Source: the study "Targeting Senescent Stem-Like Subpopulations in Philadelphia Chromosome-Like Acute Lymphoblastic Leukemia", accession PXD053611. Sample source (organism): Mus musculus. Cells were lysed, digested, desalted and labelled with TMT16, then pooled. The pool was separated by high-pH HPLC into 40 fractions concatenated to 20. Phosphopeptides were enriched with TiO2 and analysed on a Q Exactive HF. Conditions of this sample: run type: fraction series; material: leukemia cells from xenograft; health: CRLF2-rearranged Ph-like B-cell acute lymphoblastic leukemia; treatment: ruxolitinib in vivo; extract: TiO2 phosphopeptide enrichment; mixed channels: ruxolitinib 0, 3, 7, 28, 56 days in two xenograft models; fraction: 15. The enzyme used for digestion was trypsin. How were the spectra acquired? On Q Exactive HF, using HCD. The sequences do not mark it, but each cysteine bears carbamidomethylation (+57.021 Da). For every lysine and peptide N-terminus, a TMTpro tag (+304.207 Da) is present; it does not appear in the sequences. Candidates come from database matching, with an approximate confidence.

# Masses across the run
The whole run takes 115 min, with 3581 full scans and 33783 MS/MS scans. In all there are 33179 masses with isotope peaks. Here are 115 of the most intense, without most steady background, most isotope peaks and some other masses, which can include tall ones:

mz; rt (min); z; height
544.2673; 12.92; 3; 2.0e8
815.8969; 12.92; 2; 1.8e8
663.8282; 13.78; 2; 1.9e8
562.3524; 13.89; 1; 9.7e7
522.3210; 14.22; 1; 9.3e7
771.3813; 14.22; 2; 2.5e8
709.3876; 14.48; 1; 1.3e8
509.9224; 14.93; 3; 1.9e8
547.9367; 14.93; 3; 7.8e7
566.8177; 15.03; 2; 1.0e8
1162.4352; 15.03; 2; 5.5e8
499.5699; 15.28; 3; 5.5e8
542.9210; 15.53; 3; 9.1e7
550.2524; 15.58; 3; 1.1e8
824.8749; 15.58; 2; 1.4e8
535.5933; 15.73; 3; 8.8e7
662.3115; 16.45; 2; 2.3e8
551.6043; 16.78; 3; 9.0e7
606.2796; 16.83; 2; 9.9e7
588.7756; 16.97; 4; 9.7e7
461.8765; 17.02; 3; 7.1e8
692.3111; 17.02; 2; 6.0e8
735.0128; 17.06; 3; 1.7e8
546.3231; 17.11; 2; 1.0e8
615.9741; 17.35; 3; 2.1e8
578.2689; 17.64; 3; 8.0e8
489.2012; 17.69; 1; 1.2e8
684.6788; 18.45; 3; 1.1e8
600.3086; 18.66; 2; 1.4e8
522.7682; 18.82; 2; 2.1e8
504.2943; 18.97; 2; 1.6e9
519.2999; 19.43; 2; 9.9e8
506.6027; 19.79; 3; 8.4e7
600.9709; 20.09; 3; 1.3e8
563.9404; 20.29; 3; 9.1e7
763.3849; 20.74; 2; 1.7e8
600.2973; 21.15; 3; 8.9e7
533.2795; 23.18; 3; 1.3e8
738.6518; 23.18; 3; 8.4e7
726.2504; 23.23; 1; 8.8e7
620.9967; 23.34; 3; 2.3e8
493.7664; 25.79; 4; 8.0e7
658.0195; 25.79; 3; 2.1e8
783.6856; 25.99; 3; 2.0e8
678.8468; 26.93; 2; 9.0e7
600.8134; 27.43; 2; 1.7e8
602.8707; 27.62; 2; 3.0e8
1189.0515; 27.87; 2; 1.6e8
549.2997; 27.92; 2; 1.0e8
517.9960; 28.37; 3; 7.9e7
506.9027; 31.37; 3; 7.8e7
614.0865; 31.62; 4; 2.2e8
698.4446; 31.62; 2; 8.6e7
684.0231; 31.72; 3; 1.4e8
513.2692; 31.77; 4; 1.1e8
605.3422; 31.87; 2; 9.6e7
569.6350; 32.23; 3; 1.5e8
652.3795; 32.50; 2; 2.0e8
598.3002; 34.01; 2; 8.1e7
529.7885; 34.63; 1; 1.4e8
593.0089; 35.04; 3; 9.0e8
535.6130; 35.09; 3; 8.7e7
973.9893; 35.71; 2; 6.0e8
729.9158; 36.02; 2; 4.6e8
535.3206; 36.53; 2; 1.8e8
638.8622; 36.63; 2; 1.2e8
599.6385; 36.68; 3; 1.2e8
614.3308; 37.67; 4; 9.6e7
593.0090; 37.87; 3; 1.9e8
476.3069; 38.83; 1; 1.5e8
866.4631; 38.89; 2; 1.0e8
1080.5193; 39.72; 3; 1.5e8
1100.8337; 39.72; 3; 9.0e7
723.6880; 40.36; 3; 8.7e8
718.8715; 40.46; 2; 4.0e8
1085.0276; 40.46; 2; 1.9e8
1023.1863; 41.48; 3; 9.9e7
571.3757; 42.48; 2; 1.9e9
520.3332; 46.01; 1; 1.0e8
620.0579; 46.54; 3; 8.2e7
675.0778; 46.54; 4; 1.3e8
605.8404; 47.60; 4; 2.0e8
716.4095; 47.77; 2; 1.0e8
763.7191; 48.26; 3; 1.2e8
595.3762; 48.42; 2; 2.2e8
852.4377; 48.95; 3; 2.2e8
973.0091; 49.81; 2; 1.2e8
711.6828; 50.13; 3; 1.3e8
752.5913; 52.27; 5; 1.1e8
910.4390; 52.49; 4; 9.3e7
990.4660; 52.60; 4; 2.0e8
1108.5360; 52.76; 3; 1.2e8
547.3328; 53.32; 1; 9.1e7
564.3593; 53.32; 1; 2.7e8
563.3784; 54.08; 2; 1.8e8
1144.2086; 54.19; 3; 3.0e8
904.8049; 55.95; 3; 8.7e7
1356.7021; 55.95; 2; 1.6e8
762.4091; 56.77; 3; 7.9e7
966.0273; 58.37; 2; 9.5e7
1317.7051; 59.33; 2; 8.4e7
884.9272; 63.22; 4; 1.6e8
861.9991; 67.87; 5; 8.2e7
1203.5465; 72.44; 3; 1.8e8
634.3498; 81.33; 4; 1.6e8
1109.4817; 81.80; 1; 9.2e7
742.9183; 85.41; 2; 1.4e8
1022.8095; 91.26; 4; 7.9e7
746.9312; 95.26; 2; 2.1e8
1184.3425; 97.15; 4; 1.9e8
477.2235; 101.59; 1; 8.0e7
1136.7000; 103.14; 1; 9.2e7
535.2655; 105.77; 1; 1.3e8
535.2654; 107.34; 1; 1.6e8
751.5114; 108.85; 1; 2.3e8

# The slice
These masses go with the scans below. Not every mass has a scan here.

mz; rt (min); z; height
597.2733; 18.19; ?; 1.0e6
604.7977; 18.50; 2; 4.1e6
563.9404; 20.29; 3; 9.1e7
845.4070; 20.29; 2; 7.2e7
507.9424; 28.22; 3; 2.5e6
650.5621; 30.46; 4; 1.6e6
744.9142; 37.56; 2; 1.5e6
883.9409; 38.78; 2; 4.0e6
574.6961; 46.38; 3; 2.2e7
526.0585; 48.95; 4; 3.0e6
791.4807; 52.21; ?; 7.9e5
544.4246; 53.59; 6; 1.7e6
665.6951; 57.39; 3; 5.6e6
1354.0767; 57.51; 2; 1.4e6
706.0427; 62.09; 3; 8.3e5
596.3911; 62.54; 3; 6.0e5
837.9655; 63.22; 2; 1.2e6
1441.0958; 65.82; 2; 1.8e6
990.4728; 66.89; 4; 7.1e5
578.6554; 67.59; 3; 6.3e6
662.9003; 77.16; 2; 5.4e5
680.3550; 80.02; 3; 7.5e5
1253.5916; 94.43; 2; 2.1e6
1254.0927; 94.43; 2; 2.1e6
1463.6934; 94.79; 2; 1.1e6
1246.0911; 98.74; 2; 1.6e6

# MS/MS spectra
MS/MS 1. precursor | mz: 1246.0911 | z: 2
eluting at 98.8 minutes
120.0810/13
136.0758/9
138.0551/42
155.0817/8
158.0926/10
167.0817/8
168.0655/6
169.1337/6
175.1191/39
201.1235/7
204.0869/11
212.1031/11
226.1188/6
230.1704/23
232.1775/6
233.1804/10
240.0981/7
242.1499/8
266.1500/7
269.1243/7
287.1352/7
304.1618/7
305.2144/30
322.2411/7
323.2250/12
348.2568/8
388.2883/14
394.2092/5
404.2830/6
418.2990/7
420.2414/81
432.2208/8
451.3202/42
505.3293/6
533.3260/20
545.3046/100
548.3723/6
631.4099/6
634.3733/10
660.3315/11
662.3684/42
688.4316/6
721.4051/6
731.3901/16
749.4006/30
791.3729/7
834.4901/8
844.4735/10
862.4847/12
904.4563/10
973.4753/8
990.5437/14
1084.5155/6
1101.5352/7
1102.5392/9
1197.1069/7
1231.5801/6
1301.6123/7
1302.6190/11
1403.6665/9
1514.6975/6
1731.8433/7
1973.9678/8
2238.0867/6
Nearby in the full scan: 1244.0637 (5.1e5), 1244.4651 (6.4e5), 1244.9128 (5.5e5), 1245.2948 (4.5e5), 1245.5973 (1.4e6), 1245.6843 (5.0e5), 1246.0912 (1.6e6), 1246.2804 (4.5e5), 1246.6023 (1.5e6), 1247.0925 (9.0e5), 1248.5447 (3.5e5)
Sequence: DLESLQTAEQS(+79.97)LMDLQER via the M+1 peak, moderate, 80%; DLESLQTAEQ(+0.98)S(+79.97)LMDLQER, very weak, 10%; DLESLQT(+79.97)AEQSLMDLQER via the M+1 peak, very weak, 5%
Labelled peaks, taking the likeliest candidate:
mz,ion
158.0926,y1-NH3
175.1191,y1
201.1235,internal SL
242.1499,internal LQ
287.1352,y2-NH3
304.1618,y2
305.2144,intact tag
420.2414,b1
432.2208,y3
505.3293,a2
533.3260,b2
545.3046,y4
634.3733,a3
660.3315,y5
662.3684,b3
721.4051,a4
731.3901,b4-H2O
749.4006,b4
791.3729,y6
834.4901,a5
844.4735,b5-H2O
862.4847,b5
904.4563,y7
973.4753,y8-H3PO4
990.5437,b6
1101.5352,y9-H3PO4
1102.5392,y9-H3PO4+i
1301.6123,y11-H3PO4
1302.6190,y11-H3PO4+i

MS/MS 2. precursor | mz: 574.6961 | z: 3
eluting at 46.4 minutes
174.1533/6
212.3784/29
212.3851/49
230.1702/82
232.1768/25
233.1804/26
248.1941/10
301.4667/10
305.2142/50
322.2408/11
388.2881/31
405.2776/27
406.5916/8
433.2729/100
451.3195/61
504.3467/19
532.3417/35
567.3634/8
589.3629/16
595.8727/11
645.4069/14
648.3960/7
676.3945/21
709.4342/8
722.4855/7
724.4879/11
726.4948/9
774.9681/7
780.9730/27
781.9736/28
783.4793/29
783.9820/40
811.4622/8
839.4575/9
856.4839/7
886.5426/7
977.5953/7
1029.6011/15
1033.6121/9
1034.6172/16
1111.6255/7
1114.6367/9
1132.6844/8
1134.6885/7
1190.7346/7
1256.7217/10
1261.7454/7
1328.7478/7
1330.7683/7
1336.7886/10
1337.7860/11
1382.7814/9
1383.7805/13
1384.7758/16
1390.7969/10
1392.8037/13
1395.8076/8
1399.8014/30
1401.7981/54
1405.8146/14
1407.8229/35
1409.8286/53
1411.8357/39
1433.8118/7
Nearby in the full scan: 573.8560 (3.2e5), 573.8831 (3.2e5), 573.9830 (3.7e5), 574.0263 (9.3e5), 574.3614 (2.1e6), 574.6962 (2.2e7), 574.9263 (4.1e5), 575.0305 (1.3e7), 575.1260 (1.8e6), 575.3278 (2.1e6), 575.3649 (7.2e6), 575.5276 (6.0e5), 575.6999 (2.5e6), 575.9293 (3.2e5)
Sequence: QVGSYKK, very strong, 99%
Labelled peaks:
mz,ion
305.2142,intact tag
405.2776,a1
433.2729,b1
451.3195,y1
504.3467,a2
532.3417,b2
567.3634,y4(2+)
589.3629,b3
595.8727,y5(2+)
645.4069,y6(2+)
648.3960,a4
676.3945,b4
811.4622,a5
839.4575,b5
1190.7346,y5

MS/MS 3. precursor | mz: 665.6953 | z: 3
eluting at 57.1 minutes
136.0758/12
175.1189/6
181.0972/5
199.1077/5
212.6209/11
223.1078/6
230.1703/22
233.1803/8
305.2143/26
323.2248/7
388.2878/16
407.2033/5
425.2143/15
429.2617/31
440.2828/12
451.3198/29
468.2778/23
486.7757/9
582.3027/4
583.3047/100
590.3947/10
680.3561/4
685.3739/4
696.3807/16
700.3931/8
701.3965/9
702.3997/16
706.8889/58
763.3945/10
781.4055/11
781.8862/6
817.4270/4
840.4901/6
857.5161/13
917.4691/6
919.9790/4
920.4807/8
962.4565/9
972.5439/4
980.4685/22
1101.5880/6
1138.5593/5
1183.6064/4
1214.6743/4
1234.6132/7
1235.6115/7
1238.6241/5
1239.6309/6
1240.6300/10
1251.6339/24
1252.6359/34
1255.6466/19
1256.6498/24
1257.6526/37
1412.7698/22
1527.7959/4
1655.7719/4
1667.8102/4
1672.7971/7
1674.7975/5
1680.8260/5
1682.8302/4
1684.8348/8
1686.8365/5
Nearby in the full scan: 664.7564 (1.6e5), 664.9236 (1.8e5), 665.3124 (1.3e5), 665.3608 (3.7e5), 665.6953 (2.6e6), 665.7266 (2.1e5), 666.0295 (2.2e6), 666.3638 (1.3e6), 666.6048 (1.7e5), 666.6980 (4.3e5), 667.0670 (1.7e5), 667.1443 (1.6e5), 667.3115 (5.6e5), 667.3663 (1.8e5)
Sequence: YDPTIEDSYRK, very strong, 99%
Labelled peaks:
mz,ion
136.0758,imm(Y)
181.0972,internal PT-H2O
199.1077,internal PT
305.2143,intact tag
407.2033,internal SYR
429.2617,y4(2+)
440.2828,a1
451.3198,y1
468.2778,b1
486.7757,y5(2+)
583.3047,b2
590.3947,y2-NH3
680.3561,b3
706.8889,y9(2+)
763.3945,b4-H2O
781.4055,b4
840.4901,y4-NH3
857.5161,y4
972.5439,y5
1101.5880,y6
1138.5593,b7
1214.6743,y7
1412.7698,y9
1527.7959,y10

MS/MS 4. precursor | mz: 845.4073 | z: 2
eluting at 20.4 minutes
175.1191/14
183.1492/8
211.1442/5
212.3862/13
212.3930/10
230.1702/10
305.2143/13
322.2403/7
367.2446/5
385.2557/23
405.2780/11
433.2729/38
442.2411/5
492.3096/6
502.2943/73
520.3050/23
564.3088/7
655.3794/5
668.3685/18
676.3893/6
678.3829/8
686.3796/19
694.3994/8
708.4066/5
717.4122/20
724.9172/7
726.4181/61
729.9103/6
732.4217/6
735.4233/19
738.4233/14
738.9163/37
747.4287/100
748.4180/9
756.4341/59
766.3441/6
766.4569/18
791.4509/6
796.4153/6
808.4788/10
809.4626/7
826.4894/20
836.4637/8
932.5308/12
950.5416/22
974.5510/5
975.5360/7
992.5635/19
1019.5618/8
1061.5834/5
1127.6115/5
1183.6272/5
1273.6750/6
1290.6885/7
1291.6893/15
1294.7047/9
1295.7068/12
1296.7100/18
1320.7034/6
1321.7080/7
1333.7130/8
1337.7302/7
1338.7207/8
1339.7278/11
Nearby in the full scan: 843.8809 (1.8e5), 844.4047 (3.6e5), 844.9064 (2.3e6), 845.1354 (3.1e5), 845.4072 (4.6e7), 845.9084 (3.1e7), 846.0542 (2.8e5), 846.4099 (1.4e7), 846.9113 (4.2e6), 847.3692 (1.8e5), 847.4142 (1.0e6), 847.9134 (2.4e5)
Sequence: QS(+79.97)PS(+79.97)PSTRPIR, strong, 90%
Labelled peaks:
mz,ion
175.1191,y1
305.2143,intact tag
367.2446,y3-H2O
385.2557,y3
405.2780,a1
433.2729,b1
442.2411,internal PSTR
502.2943,b2-H3PO4
766.3441,b4-H3PO4
796.4153,parent-H3PO4(2+)
808.4788,y7-H2O
809.4626,y7-NH3
826.4894,y7
992.5635,y9-H3PO4

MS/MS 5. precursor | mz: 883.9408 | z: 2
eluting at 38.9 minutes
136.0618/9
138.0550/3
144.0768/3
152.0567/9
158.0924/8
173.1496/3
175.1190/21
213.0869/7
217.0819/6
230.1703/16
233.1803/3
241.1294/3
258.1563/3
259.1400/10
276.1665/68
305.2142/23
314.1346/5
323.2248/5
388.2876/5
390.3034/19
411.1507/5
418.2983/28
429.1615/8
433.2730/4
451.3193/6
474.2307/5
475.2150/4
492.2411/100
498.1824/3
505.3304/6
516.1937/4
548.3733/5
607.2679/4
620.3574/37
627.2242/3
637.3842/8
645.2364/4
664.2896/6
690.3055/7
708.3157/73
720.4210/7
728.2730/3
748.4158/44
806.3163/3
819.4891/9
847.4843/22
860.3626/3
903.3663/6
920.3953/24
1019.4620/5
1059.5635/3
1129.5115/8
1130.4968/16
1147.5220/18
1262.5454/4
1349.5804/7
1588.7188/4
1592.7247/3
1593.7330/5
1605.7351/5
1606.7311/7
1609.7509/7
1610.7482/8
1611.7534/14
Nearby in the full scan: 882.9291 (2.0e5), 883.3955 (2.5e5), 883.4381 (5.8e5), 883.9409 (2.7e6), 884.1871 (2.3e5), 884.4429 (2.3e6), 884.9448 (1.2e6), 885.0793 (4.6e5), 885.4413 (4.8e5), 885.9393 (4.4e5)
Sequence: LSDQVPDTDSETR, very strong, 99%
Labelled peaks:
mz,ion
158.0924,y1-NH3
175.1190,y1
213.0869,internal PD
217.0819,internal DT
258.1563,y2-H2O
259.1400,y2-NH3
276.1665,y2
305.2142,intact tag
314.1346,internal PDT
390.3034,a1
418.2983,b1
429.1615,internal PDTD
474.2307,y4-H2O
475.2150,y4-NH3
492.2411,y4
505.3304,b2
516.1937,internal PDTDS
607.2679,y5
620.3574,b3
645.2364,internal PDTDSE
690.3055,y6-H2O
708.3157,y6
720.4210,a4
748.4158,b4
806.3163,y7-NH3
819.4891,a5
847.4843,b5
903.3663,y8-NH3
920.3953,y8
1019.4620,y9
1059.5635,b7
1129.5115,y10-H2O
1130.4968,y10-NH3
1147.5220,y10
1262.5454,y11
1349.5804,y12

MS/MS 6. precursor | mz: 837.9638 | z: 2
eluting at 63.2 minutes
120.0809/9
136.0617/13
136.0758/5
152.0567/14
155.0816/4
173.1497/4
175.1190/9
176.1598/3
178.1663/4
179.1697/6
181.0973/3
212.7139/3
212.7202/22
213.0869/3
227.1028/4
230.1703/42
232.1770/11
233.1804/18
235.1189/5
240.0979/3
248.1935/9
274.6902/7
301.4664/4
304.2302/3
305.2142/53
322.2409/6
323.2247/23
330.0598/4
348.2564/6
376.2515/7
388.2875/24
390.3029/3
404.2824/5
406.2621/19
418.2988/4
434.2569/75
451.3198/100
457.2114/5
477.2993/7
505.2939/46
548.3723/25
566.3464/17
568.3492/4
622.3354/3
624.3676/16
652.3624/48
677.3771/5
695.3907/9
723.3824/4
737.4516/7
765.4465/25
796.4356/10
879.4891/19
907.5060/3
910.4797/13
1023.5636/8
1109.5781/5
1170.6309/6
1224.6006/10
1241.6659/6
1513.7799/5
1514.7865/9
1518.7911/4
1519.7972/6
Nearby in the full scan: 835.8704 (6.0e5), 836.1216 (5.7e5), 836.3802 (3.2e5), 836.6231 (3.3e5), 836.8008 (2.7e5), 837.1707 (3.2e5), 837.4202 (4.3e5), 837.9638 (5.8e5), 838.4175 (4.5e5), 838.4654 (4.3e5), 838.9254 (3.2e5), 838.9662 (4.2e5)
Sequence: EAFLNTEDK, very strong, 99%
Labelled peaks:
mz,ion
120.0809,imm(F)
305.2142,intact tag
406.2621,a1
434.2569,b1
451.3198,y1
477.2993,a2
505.2939,b2
566.3464,y2
624.3676,a3
652.3624,b3
677.3771,y3-H2O
695.3907,y3
737.4516,a4
765.4465,b4
796.4356,y4
879.4891,b5
910.4797,y5
1023.5636,y6
1109.5781,b7
1170.6309,y7
1224.6006,b8
1241.6659,y8

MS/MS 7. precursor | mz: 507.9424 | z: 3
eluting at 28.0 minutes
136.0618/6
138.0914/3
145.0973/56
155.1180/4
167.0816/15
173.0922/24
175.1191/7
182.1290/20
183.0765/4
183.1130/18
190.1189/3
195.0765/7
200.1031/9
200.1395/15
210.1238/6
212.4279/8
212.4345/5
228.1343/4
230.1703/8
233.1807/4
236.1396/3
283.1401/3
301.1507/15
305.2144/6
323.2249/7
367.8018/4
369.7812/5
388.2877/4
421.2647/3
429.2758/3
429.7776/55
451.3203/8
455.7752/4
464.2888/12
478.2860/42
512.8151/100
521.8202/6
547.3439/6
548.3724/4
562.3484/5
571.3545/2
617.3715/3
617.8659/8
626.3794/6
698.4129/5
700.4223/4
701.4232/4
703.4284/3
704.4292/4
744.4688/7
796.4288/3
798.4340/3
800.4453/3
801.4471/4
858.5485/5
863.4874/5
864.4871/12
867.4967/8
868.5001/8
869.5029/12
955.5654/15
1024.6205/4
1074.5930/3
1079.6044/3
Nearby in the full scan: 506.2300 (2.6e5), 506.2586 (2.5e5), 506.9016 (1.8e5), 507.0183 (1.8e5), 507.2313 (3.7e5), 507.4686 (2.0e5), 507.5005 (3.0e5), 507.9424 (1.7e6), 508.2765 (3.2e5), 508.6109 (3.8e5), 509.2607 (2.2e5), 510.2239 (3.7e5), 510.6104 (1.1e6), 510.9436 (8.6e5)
Sequence: no reliable match

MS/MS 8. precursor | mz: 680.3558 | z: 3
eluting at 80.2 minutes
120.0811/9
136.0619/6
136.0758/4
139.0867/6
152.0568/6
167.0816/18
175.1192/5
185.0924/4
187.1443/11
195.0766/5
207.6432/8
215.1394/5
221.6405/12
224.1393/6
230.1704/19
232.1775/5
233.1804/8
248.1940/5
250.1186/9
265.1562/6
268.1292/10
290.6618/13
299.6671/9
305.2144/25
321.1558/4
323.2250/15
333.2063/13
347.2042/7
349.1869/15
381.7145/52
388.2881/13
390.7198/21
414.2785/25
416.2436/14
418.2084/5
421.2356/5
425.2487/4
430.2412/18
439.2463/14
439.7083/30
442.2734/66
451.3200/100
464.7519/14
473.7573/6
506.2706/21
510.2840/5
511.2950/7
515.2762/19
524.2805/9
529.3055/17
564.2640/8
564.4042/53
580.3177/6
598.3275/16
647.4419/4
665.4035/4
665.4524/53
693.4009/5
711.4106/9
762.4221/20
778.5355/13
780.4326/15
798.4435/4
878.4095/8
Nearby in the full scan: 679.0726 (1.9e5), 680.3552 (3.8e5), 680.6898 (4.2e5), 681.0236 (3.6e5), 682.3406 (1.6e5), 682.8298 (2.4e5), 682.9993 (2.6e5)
Sequence: HSS(+79.97)IS(+79.97)PSTLTLK, strong, 90%
Labelled peaks:
mz,ion
167.0816,internal PS-H2O
185.0924,internal PS
187.1443,internal TL-CO
215.1394,internal TL
221.6405,b1(2+)
265.1562,b2(2+)
299.6671,b3-H3PO4(2+)
305.2144,intact tag
414.2785,a1
439.7083,b5-H3PO4(2+)
442.2734,b1
451.3200,y1
511.2950,b2-H2O
529.3055,b2
564.4042,y2
598.3275,b3-H3PO4
647.4419,y3-H2O
665.4524,y3
711.4106,b4-H3PO4
778.5355,y4
878.4095,b5-H3PO4

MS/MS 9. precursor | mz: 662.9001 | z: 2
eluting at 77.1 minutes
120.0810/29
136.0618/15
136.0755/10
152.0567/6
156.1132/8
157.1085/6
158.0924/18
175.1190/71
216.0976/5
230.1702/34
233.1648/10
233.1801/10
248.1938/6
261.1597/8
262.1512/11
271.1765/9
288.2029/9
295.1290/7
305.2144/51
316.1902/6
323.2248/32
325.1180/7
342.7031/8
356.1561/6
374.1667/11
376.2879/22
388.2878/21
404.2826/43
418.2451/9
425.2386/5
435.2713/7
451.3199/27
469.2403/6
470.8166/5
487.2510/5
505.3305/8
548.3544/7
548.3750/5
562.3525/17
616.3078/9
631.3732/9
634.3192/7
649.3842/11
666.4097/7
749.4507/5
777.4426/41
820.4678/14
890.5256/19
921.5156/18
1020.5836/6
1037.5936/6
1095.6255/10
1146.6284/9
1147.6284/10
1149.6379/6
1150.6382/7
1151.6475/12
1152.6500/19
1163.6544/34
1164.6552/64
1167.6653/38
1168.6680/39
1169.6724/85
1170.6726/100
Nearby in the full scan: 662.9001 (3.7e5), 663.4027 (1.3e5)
Sequence: VTGSQLFLR, very strong, 99%
Labelled peaks:
mz,ion
120.0810,imm(F)
157.1085,y1-H2O
158.0924,y1-NH3
175.1190,y1
271.1765,y2-NH3
288.2029,y2
305.2144,intact tag
374.1667,internal TGSQ
376.2879,a1
404.2826,b1
418.2451,y3-NH3
435.2713,y3
505.3305,b2
548.3544,y4
562.3525,b3
631.3732,b4-H2O
649.3842,b4
749.4507,a5
777.4426,b5
820.4678,y7
890.5256,b6
921.5156,y8
1037.5936,b7

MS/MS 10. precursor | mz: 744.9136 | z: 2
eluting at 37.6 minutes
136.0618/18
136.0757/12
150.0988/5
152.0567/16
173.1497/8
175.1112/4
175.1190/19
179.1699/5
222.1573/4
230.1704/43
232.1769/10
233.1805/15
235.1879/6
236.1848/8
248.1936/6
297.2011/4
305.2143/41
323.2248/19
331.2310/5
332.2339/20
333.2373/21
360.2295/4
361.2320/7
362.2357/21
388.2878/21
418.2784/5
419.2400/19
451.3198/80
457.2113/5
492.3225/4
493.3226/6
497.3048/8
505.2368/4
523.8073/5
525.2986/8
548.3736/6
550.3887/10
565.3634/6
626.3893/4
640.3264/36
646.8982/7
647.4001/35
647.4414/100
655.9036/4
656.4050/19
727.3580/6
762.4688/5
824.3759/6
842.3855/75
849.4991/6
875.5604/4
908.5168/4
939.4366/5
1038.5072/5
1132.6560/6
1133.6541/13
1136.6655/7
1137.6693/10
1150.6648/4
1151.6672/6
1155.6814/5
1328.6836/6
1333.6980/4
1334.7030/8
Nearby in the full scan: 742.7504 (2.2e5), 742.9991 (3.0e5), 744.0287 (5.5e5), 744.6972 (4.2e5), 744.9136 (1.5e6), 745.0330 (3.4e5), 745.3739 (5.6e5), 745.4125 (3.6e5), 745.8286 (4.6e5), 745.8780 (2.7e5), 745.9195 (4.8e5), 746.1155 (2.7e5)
Sequence: GYDSDPVK, very strong, 99%
Labelled peaks:
mz,ion
136.0757,imm(Y)
305.2143,intact tag
362.2357,b1
451.3198,y1
497.3048,a2
525.2986,b2
550.3887,y2
640.3264,b3
647.4414,y3
727.3580,b4
762.4688,y4
824.3759,b5-H2O
842.3855,b5
849.4991,y5
939.4366,b6
1038.5072,b7

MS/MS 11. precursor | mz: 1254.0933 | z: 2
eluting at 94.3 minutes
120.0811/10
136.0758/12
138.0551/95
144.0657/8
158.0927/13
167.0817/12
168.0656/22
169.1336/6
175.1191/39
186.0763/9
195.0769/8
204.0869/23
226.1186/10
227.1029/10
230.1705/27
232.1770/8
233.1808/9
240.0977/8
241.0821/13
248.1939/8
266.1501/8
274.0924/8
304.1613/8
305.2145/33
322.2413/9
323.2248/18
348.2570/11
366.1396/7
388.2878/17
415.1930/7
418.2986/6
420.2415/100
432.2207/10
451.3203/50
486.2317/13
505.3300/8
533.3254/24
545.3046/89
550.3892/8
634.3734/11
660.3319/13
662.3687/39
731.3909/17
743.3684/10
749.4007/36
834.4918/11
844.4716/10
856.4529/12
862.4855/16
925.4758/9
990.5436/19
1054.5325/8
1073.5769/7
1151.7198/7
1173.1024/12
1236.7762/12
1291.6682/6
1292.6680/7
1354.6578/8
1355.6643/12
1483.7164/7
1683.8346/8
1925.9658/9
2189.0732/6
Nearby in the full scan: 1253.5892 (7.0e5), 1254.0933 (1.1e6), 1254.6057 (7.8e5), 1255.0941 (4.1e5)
Sequence: DLESLQTAEQS(+79.97)LM(+15.99)DLQER via the M+1 peak, strong, 90%; DLESLQT(+79.97)AEQSLM(+15.99)DLQER via the M+1 peak, very weak, 5%
Labelled peaks, taking the likeliest candidate:
mz,ion
158.0927,y1-NH3
175.1191,y1
304.1613,y2
305.2145,intact tag
415.1930,y3-NH3
420.2415,b1
432.2207,y3
505.3300,a2
533.3254,b2
545.3046,y4
634.3734,a3
660.3319,y5
662.3687,b3
731.3909,b4-H2O
743.3684,y6-CH4SO
749.4007,b4
834.4918,a5
844.4716,b5-H2O
856.4529,y7-CH4SO
862.4855,b5
990.5436,b6
1073.5769,b7-H2O
1291.6682,b9
1292.6680,b9+i

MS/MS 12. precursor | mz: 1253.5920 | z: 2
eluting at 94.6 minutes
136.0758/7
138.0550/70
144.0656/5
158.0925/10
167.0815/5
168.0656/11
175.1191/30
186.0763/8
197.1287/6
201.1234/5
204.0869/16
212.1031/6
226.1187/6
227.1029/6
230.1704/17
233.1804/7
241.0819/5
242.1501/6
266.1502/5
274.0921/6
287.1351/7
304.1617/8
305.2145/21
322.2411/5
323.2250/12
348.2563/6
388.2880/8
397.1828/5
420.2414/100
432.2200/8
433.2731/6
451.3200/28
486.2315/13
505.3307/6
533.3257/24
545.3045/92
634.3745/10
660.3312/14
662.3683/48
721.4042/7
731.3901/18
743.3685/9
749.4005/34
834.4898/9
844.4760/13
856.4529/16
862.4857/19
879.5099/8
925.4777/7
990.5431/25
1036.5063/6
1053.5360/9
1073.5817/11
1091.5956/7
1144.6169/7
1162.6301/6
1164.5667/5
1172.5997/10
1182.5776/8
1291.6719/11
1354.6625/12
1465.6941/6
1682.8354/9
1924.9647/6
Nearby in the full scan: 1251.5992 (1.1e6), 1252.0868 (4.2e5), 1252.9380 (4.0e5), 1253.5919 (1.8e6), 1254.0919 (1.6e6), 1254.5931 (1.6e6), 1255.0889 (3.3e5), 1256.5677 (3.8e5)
Sequence: DLESLQTAEQS(+79.97)LM(+15.99)DLQER, very strong, 99%
Labelled peaks:
mz,ion
158.0925,y1-NH3
175.1191,y1
201.1234,internal SL
242.1501,internal LQ
287.1351,y2-NH3
304.1617,y2
305.2145,intact tag
420.2414,b1
432.2200,y3
505.3307,a2
533.3257,b2
545.3045,y4
634.3745,a3
660.3312,y5
662.3683,b3
721.4042,a4
731.3901,b4-H2O
743.3685,y6-CH4SO
749.4005,b4
834.4898,a5
844.4760,b5-H2O
856.4529,y7-CH4SO
862.4857,b5
990.5431,b6
1073.5817,b7-H2O
1091.5956,b7
1144.6169,b8-H2O
1162.6301,b8
1291.6719,b9

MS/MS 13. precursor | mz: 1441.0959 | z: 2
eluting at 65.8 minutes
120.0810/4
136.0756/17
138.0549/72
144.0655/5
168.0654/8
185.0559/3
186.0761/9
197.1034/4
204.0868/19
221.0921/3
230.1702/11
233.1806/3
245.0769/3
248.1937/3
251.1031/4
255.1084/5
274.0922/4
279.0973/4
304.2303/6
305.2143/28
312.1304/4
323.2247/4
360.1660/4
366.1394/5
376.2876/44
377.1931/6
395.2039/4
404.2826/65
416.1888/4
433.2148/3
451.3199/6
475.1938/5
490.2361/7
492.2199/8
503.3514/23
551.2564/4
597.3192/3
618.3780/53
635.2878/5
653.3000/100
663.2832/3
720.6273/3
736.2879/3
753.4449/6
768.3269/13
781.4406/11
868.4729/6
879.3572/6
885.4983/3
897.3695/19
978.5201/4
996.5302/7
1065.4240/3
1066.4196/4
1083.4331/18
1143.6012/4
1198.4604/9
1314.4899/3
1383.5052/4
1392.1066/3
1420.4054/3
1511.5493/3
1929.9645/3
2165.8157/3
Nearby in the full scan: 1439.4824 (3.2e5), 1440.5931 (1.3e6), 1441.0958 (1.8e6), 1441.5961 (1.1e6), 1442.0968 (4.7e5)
Sequence: VVDYSQFQESDDADEDYGRDS(+79.97)G, moderate, 80%; VVDYSQFQES(+79.97)DDADEDYGRDSG, very weak, 10%
Labelled peaks, taking the likeliest candidate:
mz,ion
120.0810,imm(F)
136.0756,imm(Y)
305.2143,intact tag
376.2876,a1
377.1931,internal YGR
404.2826,b1
416.1888,y4-H3PO4
492.2199,internal DYGR
503.3514,b2
618.3780,b3
753.4449,a4
781.4406,b4
868.4729,b5
978.5201,b6-H2O
996.5302,b6
1143.6012,b7
1392.1066,parent-H3PO4(2+)
2165.8157,y19-H3PO4

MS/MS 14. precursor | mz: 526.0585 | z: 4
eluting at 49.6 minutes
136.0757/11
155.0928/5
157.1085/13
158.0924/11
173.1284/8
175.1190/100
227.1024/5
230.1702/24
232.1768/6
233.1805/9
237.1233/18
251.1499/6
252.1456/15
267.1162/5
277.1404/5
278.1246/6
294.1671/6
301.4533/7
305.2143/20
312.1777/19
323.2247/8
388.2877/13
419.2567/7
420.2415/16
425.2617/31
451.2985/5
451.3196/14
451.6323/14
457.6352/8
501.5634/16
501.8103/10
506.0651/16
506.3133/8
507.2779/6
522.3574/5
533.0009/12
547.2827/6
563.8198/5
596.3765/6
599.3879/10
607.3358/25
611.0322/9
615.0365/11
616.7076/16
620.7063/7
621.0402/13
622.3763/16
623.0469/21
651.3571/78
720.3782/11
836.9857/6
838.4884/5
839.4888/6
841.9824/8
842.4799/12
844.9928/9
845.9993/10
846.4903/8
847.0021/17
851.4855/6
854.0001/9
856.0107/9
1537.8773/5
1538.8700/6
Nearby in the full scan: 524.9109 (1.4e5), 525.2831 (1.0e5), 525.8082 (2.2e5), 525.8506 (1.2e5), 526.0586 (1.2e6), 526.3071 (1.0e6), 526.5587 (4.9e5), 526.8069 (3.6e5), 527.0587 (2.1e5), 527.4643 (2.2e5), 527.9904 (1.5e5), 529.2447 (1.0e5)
Sequence: NKKS(+79.97)PEIHR, very strong, 99%
Labelled peaks:
mz,ion
157.1085,y1-H2O
158.0924,y1-NH3
175.1190,y1
294.1671,y2-H2O
305.2143,intact tag
312.1777,y2
419.2567,b1
425.2617,y3
501.5634,parent-H3PO4(4+)
501.8103,parent-H3PO4(4+)+i
651.3571,y5
720.3782,y6-H3PO4
841.9824,y8(2+)
842.4799,y8(2+)+i

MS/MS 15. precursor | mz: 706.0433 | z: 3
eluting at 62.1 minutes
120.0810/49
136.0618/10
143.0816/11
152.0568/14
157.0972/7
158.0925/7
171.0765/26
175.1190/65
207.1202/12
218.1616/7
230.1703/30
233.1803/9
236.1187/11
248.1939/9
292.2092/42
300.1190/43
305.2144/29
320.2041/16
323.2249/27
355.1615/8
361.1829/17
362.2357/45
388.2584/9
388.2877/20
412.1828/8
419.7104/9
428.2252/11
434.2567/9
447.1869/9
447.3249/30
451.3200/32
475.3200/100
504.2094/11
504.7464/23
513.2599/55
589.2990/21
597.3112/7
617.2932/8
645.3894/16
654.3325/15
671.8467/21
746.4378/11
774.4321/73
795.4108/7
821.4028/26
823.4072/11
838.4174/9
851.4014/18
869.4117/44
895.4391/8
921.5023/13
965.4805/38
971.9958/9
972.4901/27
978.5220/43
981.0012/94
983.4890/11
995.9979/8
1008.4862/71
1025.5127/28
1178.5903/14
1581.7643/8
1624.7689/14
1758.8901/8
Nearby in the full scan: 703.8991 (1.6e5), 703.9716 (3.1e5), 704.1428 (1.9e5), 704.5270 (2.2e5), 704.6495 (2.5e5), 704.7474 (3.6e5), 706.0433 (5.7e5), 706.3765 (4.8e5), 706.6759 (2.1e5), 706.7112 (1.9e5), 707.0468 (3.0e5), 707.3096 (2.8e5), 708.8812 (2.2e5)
Sequence: GLP(+15.99)GEFGLP(+15.99)GP(+15.99)AGPRGER, moderate, 70%
Labelled peaks:
mz,ion
120.0810,imm(F)
143.0816,internal P(+15.99)G-CO
158.0925,y1-NH3
171.0765,internal P(+15.99)G
175.1190,y1
300.1190,internal P(+15.99)GE
305.2144,intact tag
355.1615,internal P(+15.99)GP(+15.99)A
361.1829,y3
362.2357,b1
412.1828,internal P(+15.99)GP(+15.99)AG
419.7104,y8-NH3(2+)
428.2252,y8(2+)
447.1869,internal P(+15.99)GEF
447.3249,a2
475.3200,b2
504.2094,internal P(+15.99)GEFG
504.7464,y10-NH3(2+)
513.2599,y10(2+)
597.3112,y5-NH3
617.2932,internal P(+15.99)GEFGL
645.3894,b4
654.3325,y6-NH3
671.8467,y13(2+)
746.4378,a5
774.4321,b5
821.4028,y16(2+)
838.4174,y8-NH3
895.4391,y9-NH3
921.5023,b6
978.5220,b7
1008.4862,y10-NH3
1025.5127,y10
1178.5903,y12-NH3
1624.7689,y16-NH3

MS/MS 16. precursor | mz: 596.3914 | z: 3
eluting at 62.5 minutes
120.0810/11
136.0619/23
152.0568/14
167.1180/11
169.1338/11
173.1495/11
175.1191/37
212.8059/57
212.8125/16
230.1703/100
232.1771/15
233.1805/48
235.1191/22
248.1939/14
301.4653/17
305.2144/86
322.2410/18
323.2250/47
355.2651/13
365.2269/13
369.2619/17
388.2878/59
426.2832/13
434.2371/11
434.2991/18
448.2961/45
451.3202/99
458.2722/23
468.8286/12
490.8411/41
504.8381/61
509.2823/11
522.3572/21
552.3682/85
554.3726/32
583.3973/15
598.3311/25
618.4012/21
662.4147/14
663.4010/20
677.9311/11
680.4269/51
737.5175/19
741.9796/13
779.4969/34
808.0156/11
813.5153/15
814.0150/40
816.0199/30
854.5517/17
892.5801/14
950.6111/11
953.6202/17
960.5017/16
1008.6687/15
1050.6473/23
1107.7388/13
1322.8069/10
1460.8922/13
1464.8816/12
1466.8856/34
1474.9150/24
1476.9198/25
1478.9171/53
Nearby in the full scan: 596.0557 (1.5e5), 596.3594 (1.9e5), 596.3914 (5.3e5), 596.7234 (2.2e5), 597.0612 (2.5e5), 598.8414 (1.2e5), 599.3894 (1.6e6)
Sequence: KGTLVQTK, very strong, 99%
Labelled peaks:
mz,ion
305.2144,intact tag
369.2619,b1(2+)
448.2961,b3(2+)
451.3202,y1
504.8381,b4(2+)
552.3682,y2
554.3726,b5(2+)
618.4012,b6(2+)
662.4147,y3-H2O
663.4010,y3-NH3
680.4269,y3
737.5175,b1
779.4969,y4
892.5801,y5
1008.6687,b4
1050.6473,y7
1107.7388,b5

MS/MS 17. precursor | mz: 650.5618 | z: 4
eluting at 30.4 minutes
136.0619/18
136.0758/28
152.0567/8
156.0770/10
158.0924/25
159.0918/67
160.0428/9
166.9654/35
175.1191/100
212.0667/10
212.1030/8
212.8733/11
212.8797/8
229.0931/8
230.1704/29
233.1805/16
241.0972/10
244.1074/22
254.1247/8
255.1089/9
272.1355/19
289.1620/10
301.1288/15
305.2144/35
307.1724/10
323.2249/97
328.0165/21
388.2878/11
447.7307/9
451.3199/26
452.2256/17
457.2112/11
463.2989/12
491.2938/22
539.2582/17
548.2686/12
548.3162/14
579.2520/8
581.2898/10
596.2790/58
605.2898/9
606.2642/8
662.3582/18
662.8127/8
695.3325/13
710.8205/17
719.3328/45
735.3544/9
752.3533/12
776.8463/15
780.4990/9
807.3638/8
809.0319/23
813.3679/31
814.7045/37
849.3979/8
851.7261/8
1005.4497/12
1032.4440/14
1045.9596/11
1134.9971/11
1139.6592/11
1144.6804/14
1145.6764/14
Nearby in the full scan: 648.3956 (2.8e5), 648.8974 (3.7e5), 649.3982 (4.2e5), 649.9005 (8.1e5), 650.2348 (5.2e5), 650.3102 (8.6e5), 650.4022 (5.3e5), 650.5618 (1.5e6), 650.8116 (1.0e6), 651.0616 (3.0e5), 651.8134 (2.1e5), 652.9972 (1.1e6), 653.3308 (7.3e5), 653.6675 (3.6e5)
Sequence: WGNNNRDNNNSNNRGNYNR via the M+2 peak, strong, 85%
Labelled peaks:
mz,ion
136.0758,imm(Y)
158.0924,y1-NH3
159.0918,imm(W)
175.1191,y1
272.1355,y2-NH3
289.1620,y2
305.2144,intact tag
452.2256,y3
463.2989,a1
491.2938,b1
548.3162,b2
581.2898,b7(2+)
606.2642,y5-NH3
662.3582,b3
695.3325,b9(2+)
752.3533,b10(2+)

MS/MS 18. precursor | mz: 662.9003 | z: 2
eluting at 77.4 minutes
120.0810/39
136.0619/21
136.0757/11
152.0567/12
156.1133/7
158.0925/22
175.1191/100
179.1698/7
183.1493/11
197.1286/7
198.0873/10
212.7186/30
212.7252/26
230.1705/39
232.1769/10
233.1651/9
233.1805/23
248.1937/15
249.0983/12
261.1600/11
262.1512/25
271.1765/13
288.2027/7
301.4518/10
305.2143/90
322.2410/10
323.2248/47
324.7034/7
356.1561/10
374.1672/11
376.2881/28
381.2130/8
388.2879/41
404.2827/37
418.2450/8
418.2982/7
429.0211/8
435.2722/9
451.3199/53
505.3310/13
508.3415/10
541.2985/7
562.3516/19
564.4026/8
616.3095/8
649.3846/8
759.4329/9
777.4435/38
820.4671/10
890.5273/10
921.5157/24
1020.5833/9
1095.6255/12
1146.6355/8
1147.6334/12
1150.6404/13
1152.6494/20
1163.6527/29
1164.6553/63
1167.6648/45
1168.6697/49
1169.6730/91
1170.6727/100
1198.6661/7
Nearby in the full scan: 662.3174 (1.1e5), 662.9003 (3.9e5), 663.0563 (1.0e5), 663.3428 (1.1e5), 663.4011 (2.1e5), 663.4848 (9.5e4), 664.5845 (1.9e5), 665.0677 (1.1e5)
Same precursor as scan 9 and at about the same time. The peaks in common include that scan's b4, b5, b6, y1, y2, y3, y7 and y8.
Sequence: VTGSQLFLR, very strong, 99%
Labelled peaks:
mz,ion
120.0810,imm(F)
158.0925,y1-NH3
175.1191,y1
271.1765,y2-NH3
288.2027,y2
305.2143,intact tag
374.1672,internal TGSQ
376.2881,a1
404.2827,b1
418.2450,y3-NH3
435.2722,y3
505.3310,b2
562.3516,b3
649.3846,b4
759.4329,b5-H2O
777.4435,b5
820.4671,y7
890.5273,b6
921.5157,y8

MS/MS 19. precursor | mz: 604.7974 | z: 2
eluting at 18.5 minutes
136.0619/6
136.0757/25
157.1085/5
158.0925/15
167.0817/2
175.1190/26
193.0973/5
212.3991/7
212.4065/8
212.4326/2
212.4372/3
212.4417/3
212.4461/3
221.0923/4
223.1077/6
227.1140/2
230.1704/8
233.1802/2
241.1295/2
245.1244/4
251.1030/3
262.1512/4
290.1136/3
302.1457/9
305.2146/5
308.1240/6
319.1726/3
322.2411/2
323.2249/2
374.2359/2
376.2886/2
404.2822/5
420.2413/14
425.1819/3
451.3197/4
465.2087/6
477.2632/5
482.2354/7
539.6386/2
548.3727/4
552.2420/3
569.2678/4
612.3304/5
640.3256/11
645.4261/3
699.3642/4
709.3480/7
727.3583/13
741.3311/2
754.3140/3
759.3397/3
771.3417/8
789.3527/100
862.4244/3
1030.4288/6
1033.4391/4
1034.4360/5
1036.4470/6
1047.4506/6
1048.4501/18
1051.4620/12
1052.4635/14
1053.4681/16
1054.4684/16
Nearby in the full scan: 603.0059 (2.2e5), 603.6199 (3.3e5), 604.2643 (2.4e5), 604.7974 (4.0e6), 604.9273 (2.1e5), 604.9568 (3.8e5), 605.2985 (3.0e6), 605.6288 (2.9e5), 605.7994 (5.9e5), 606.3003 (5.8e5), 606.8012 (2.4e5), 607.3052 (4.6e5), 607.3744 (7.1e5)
Sequence: DGYSYGSR, very strong, 99%
Labelled peaks:
mz,ion
136.0757,imm(Y)
157.1085,y1-H2O
158.0925,y1-NH3
175.1190,y1
193.0973,internal GY-CO
221.0923,internal GY
223.1077,internal YS-CO
245.1244,y2-NH3
251.1030,internal YS
262.1512,y2
290.1136,internal GYS-H2O
302.1457,y3-NH3
305.2146,intact tag
308.1240,internal GYS
319.1726,y3
420.2413,b1
465.2087,y4-NH3
477.2632,b2
482.2354,y4
552.2420,y5-NH3
569.2678,y5
612.3304,a3
640.3256,b3
699.3642,a4
709.3480,b4-H2O
727.3583,b4
771.3417,y7-H2O
789.3527,y7

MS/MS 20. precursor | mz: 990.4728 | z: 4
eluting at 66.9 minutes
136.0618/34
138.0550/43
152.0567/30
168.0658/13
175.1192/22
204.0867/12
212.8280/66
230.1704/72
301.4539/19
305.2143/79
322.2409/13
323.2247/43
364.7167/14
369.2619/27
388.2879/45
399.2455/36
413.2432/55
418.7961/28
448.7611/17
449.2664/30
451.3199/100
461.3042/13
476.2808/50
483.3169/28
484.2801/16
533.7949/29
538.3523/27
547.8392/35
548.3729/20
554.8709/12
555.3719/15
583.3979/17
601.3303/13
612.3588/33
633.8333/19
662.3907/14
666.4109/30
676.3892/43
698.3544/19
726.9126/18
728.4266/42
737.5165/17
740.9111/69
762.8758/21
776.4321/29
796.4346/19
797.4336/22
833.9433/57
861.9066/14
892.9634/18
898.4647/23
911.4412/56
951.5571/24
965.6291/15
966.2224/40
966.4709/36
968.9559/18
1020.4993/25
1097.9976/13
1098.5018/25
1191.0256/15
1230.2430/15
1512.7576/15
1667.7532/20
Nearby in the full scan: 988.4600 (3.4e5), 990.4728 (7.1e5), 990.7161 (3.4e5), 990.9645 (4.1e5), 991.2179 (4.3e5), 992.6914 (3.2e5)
Sequence: KVEEEQEADEEDVS(+79.97)EEEAEDREGASK, strong, 90%
Labelled peaks:
mz,ion
305.2143,intact tag
369.2619,b1(2+)
418.7961,b2(2+)
451.3199,y1
476.2808,y6(2+)
483.3169,b3(2+)
533.7949,y7(2+)
538.3523,y2
547.8392,b4(2+)
612.3588,b5(2+)
633.8333,y9(2+)
666.4109,y4
676.3892,b6(2+)
698.3544,y10(2+)
737.5165,b1
740.9111,b7(2+)
762.8758,y11(2+)
776.4321,b8(2+)
833.9433,b9(2+)
861.9066,y13-H3PO4(2+)
898.4647,b10(2+)
911.4412,y14-H3PO4(2+)
951.5571,y6
965.6291,b3
968.9559,y15-H3PO4(2+)
1020.4993,b12(2+)
1097.9976,y17-H3PO4(2+)
1098.5018,y17-H3PO4(2+)+i
1191.0256,y19-H3PO4(2+)

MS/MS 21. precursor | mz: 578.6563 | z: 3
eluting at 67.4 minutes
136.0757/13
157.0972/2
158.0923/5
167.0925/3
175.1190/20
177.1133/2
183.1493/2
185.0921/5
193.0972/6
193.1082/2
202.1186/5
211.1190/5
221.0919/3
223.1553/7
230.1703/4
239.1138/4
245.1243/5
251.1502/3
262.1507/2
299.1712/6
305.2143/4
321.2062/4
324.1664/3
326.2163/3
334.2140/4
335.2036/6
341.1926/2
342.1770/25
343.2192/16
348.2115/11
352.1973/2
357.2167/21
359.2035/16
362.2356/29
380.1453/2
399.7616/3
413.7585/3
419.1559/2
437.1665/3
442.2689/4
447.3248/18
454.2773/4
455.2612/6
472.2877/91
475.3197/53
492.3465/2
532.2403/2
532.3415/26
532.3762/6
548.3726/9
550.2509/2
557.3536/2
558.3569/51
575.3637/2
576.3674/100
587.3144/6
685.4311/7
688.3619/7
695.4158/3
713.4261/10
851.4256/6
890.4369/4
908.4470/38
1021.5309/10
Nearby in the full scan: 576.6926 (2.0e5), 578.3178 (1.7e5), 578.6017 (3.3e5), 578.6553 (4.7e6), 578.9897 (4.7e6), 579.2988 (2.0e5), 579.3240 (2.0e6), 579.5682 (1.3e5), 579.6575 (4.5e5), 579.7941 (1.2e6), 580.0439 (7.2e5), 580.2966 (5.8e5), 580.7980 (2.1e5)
Sequence: GITHIGYTDLPSR, very strong, 99%
Labelled peaks:
mz,ion
136.0757,imm(Y)
157.0972,internal PS-CO
158.0923,y1-NH3
175.1190,y1
185.0921,internal PS
193.0972,internal GY-CO
211.1190,internal TH-CO
221.0919,internal GY
223.1553,internal HI-CO
239.1138,internal TH
245.1243,y2-NH3
251.1502,internal HI
262.1507,y2
305.2143,intact tag
341.1926,y3-H2O
342.1770,y3-NH3
348.2115,b4-H2O(2+)
352.1973,internal ITH
357.2167,b4(2+)
359.2035,y3
362.2356,b1
380.1453,internal YTD
413.7585,b5(2+)
437.1665,internal GYTD
442.2689,b6(2+)
447.3248,a2
454.2773,y4-H2O
455.2612,y4-NH3
472.2877,y4
475.3197,b2
548.3726,a3
558.3569,b3-H2O
576.3674,b3
587.3144,y5
685.4311,a4
688.3619,y6
695.4158,b4-H2O
713.4261,b4
851.4256,y7
890.4369,y8-H2O
908.4470,y8
1021.5309,y9

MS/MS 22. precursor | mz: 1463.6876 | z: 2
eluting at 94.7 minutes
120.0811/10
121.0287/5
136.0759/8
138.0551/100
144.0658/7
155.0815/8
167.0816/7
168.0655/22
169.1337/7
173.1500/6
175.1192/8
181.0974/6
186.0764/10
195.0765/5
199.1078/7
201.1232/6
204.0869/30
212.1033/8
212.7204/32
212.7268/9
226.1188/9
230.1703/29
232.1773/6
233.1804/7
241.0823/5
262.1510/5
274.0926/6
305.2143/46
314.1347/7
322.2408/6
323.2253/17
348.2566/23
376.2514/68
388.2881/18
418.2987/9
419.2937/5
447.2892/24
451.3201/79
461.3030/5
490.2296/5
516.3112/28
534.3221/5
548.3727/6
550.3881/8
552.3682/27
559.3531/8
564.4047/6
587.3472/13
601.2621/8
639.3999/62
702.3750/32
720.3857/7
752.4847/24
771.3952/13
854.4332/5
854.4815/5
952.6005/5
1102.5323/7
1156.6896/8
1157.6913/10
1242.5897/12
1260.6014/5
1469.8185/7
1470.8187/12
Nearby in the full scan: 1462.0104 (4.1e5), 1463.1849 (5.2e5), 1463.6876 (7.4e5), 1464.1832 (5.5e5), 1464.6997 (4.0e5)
Sequence: AASADS(+79.97)TTEGT(+79.97)PTDGFTVLSTK via the M+1 peak, very weak, 35%; AAS(+79.97)ADSTTEGT(+79.97)PTDGFTVLSTK via the M+1 peak, very weak, 15%; AASADST(+79.97)TEGT(+79.97)PTDGFTVLSTK via the M+1 peak, very weak, 10%; AASADS(+79.97)T(+79.97)TEGTPTDGFTVLSTK via the M+1 peak, very weak, 10%
Labelled peaks, taking the likeliest candidate:
mz,ion
120.0811,imm(F)
181.0974,internal PT-H2O
199.1078,internal PT
201.1232,internal TV
305.2143,intact tag
314.1347,internal PTD
348.2566,a1
376.2514,b1
419.2937,a2
447.2892,b2
451.3201,y1
516.3112,b3-H2O
534.3221,b3
552.3682,y2
587.3472,b4-H2O
639.3999,y3
702.3750,b5-H2O
720.3857,b5
752.4847,y4
854.4332,y13(2+)
952.6005,y6
1156.6896,y8
1157.6913,y8+i
1469.8185,y11
1470.8187,y11+i

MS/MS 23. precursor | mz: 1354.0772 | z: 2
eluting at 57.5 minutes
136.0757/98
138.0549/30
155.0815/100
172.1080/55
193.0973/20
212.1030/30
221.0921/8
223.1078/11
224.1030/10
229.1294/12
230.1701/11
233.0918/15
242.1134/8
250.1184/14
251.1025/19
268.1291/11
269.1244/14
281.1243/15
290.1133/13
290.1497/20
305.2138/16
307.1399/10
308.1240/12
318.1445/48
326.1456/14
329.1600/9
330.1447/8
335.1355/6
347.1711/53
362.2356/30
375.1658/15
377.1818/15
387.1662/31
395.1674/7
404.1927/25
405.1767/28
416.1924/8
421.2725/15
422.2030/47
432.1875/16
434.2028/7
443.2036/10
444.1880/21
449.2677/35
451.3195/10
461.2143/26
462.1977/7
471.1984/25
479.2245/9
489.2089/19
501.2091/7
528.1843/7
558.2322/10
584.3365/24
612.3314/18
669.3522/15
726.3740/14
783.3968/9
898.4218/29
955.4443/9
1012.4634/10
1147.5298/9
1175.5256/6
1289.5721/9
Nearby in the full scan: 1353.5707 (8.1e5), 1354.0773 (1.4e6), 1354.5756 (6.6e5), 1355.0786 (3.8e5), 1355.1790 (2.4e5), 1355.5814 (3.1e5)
Sequence: GSYGGGDGGYNGFGGDGGNYGGGPGYS, strong, 85%
Labelled peaks:
mz,ion
136.0757,imm(Y)
212.1030,internal GGP
251.1025,y2-H2O
269.1244,internal GGGP
305.2138,intact tag
308.1240,y3-H2O
318.1445,internal PGY
335.1355,internal GYN
362.2356,b1
375.1658,internal GPGY
405.1767,y4-H2O
421.2725,a2
449.2677,b2
462.1977,y5-H2O
584.3365,a3
612.3314,b3
669.3522,b4
726.3740,b5
783.3968,b6
898.4218,b7
955.4443,b8
1012.4634,b9
1147.5298,a10
1175.5256,b10
1289.5721,b11

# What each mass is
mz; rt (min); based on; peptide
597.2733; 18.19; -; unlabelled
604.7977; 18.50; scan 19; DGYSYGSR
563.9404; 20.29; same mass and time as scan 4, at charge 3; QS(+79.97)PS(+79.97)PSTRPIR
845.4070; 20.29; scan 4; QS(+79.97)PS(+79.97)PSTRPIR
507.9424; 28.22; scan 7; unlabelled
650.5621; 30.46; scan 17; WGNNNRDNNNSNNRGNYNR via the M+2 peak
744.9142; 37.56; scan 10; GYDSDPVK
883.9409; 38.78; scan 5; LSDQVPDTDSETR
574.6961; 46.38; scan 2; QVGSYKK
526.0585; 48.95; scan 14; NKKS(+79.97)PEIHR
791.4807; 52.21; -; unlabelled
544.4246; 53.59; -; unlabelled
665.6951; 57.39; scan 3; YDPTIEDSYRK
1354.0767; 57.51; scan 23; GSYGGGDGGYNGFGGDGGNYGGGPGYS
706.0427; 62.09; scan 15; GLP(+15.99)GEFGLP(+15.99)GP(+15.99)AGPRGER (uncertain)
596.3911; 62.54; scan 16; KGTLVQTK
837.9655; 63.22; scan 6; EAFLNTEDK
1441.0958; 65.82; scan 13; VVDYSQFQESDDADEDYGRDS(+79.97)G (site uncertain)
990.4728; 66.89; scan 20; KVEEEQEADEEDVS(+79.97)EEEAEDREGASK
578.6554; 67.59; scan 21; GITHIGYTDLPSR
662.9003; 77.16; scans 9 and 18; VTGSQLFLR
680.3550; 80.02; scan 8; HSS(+79.97)IS(+79.97)PSTLTLK
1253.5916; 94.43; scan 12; DLESLQTAEQS(+79.97)LM(+15.99)DLQER
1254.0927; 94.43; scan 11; DLESLQTAEQS(+79.97)LM(+15.99)DLQER via the M+1 peak (site uncertain)
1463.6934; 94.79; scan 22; AASADS(+79.97)TTEGT(+79.97)PTDGFTVLSTK via the M+1 peak (only a guess)
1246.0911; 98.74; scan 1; DLESLQTAEQS(+79.97)LMDLQER via the M+1 peak (modification uncertain)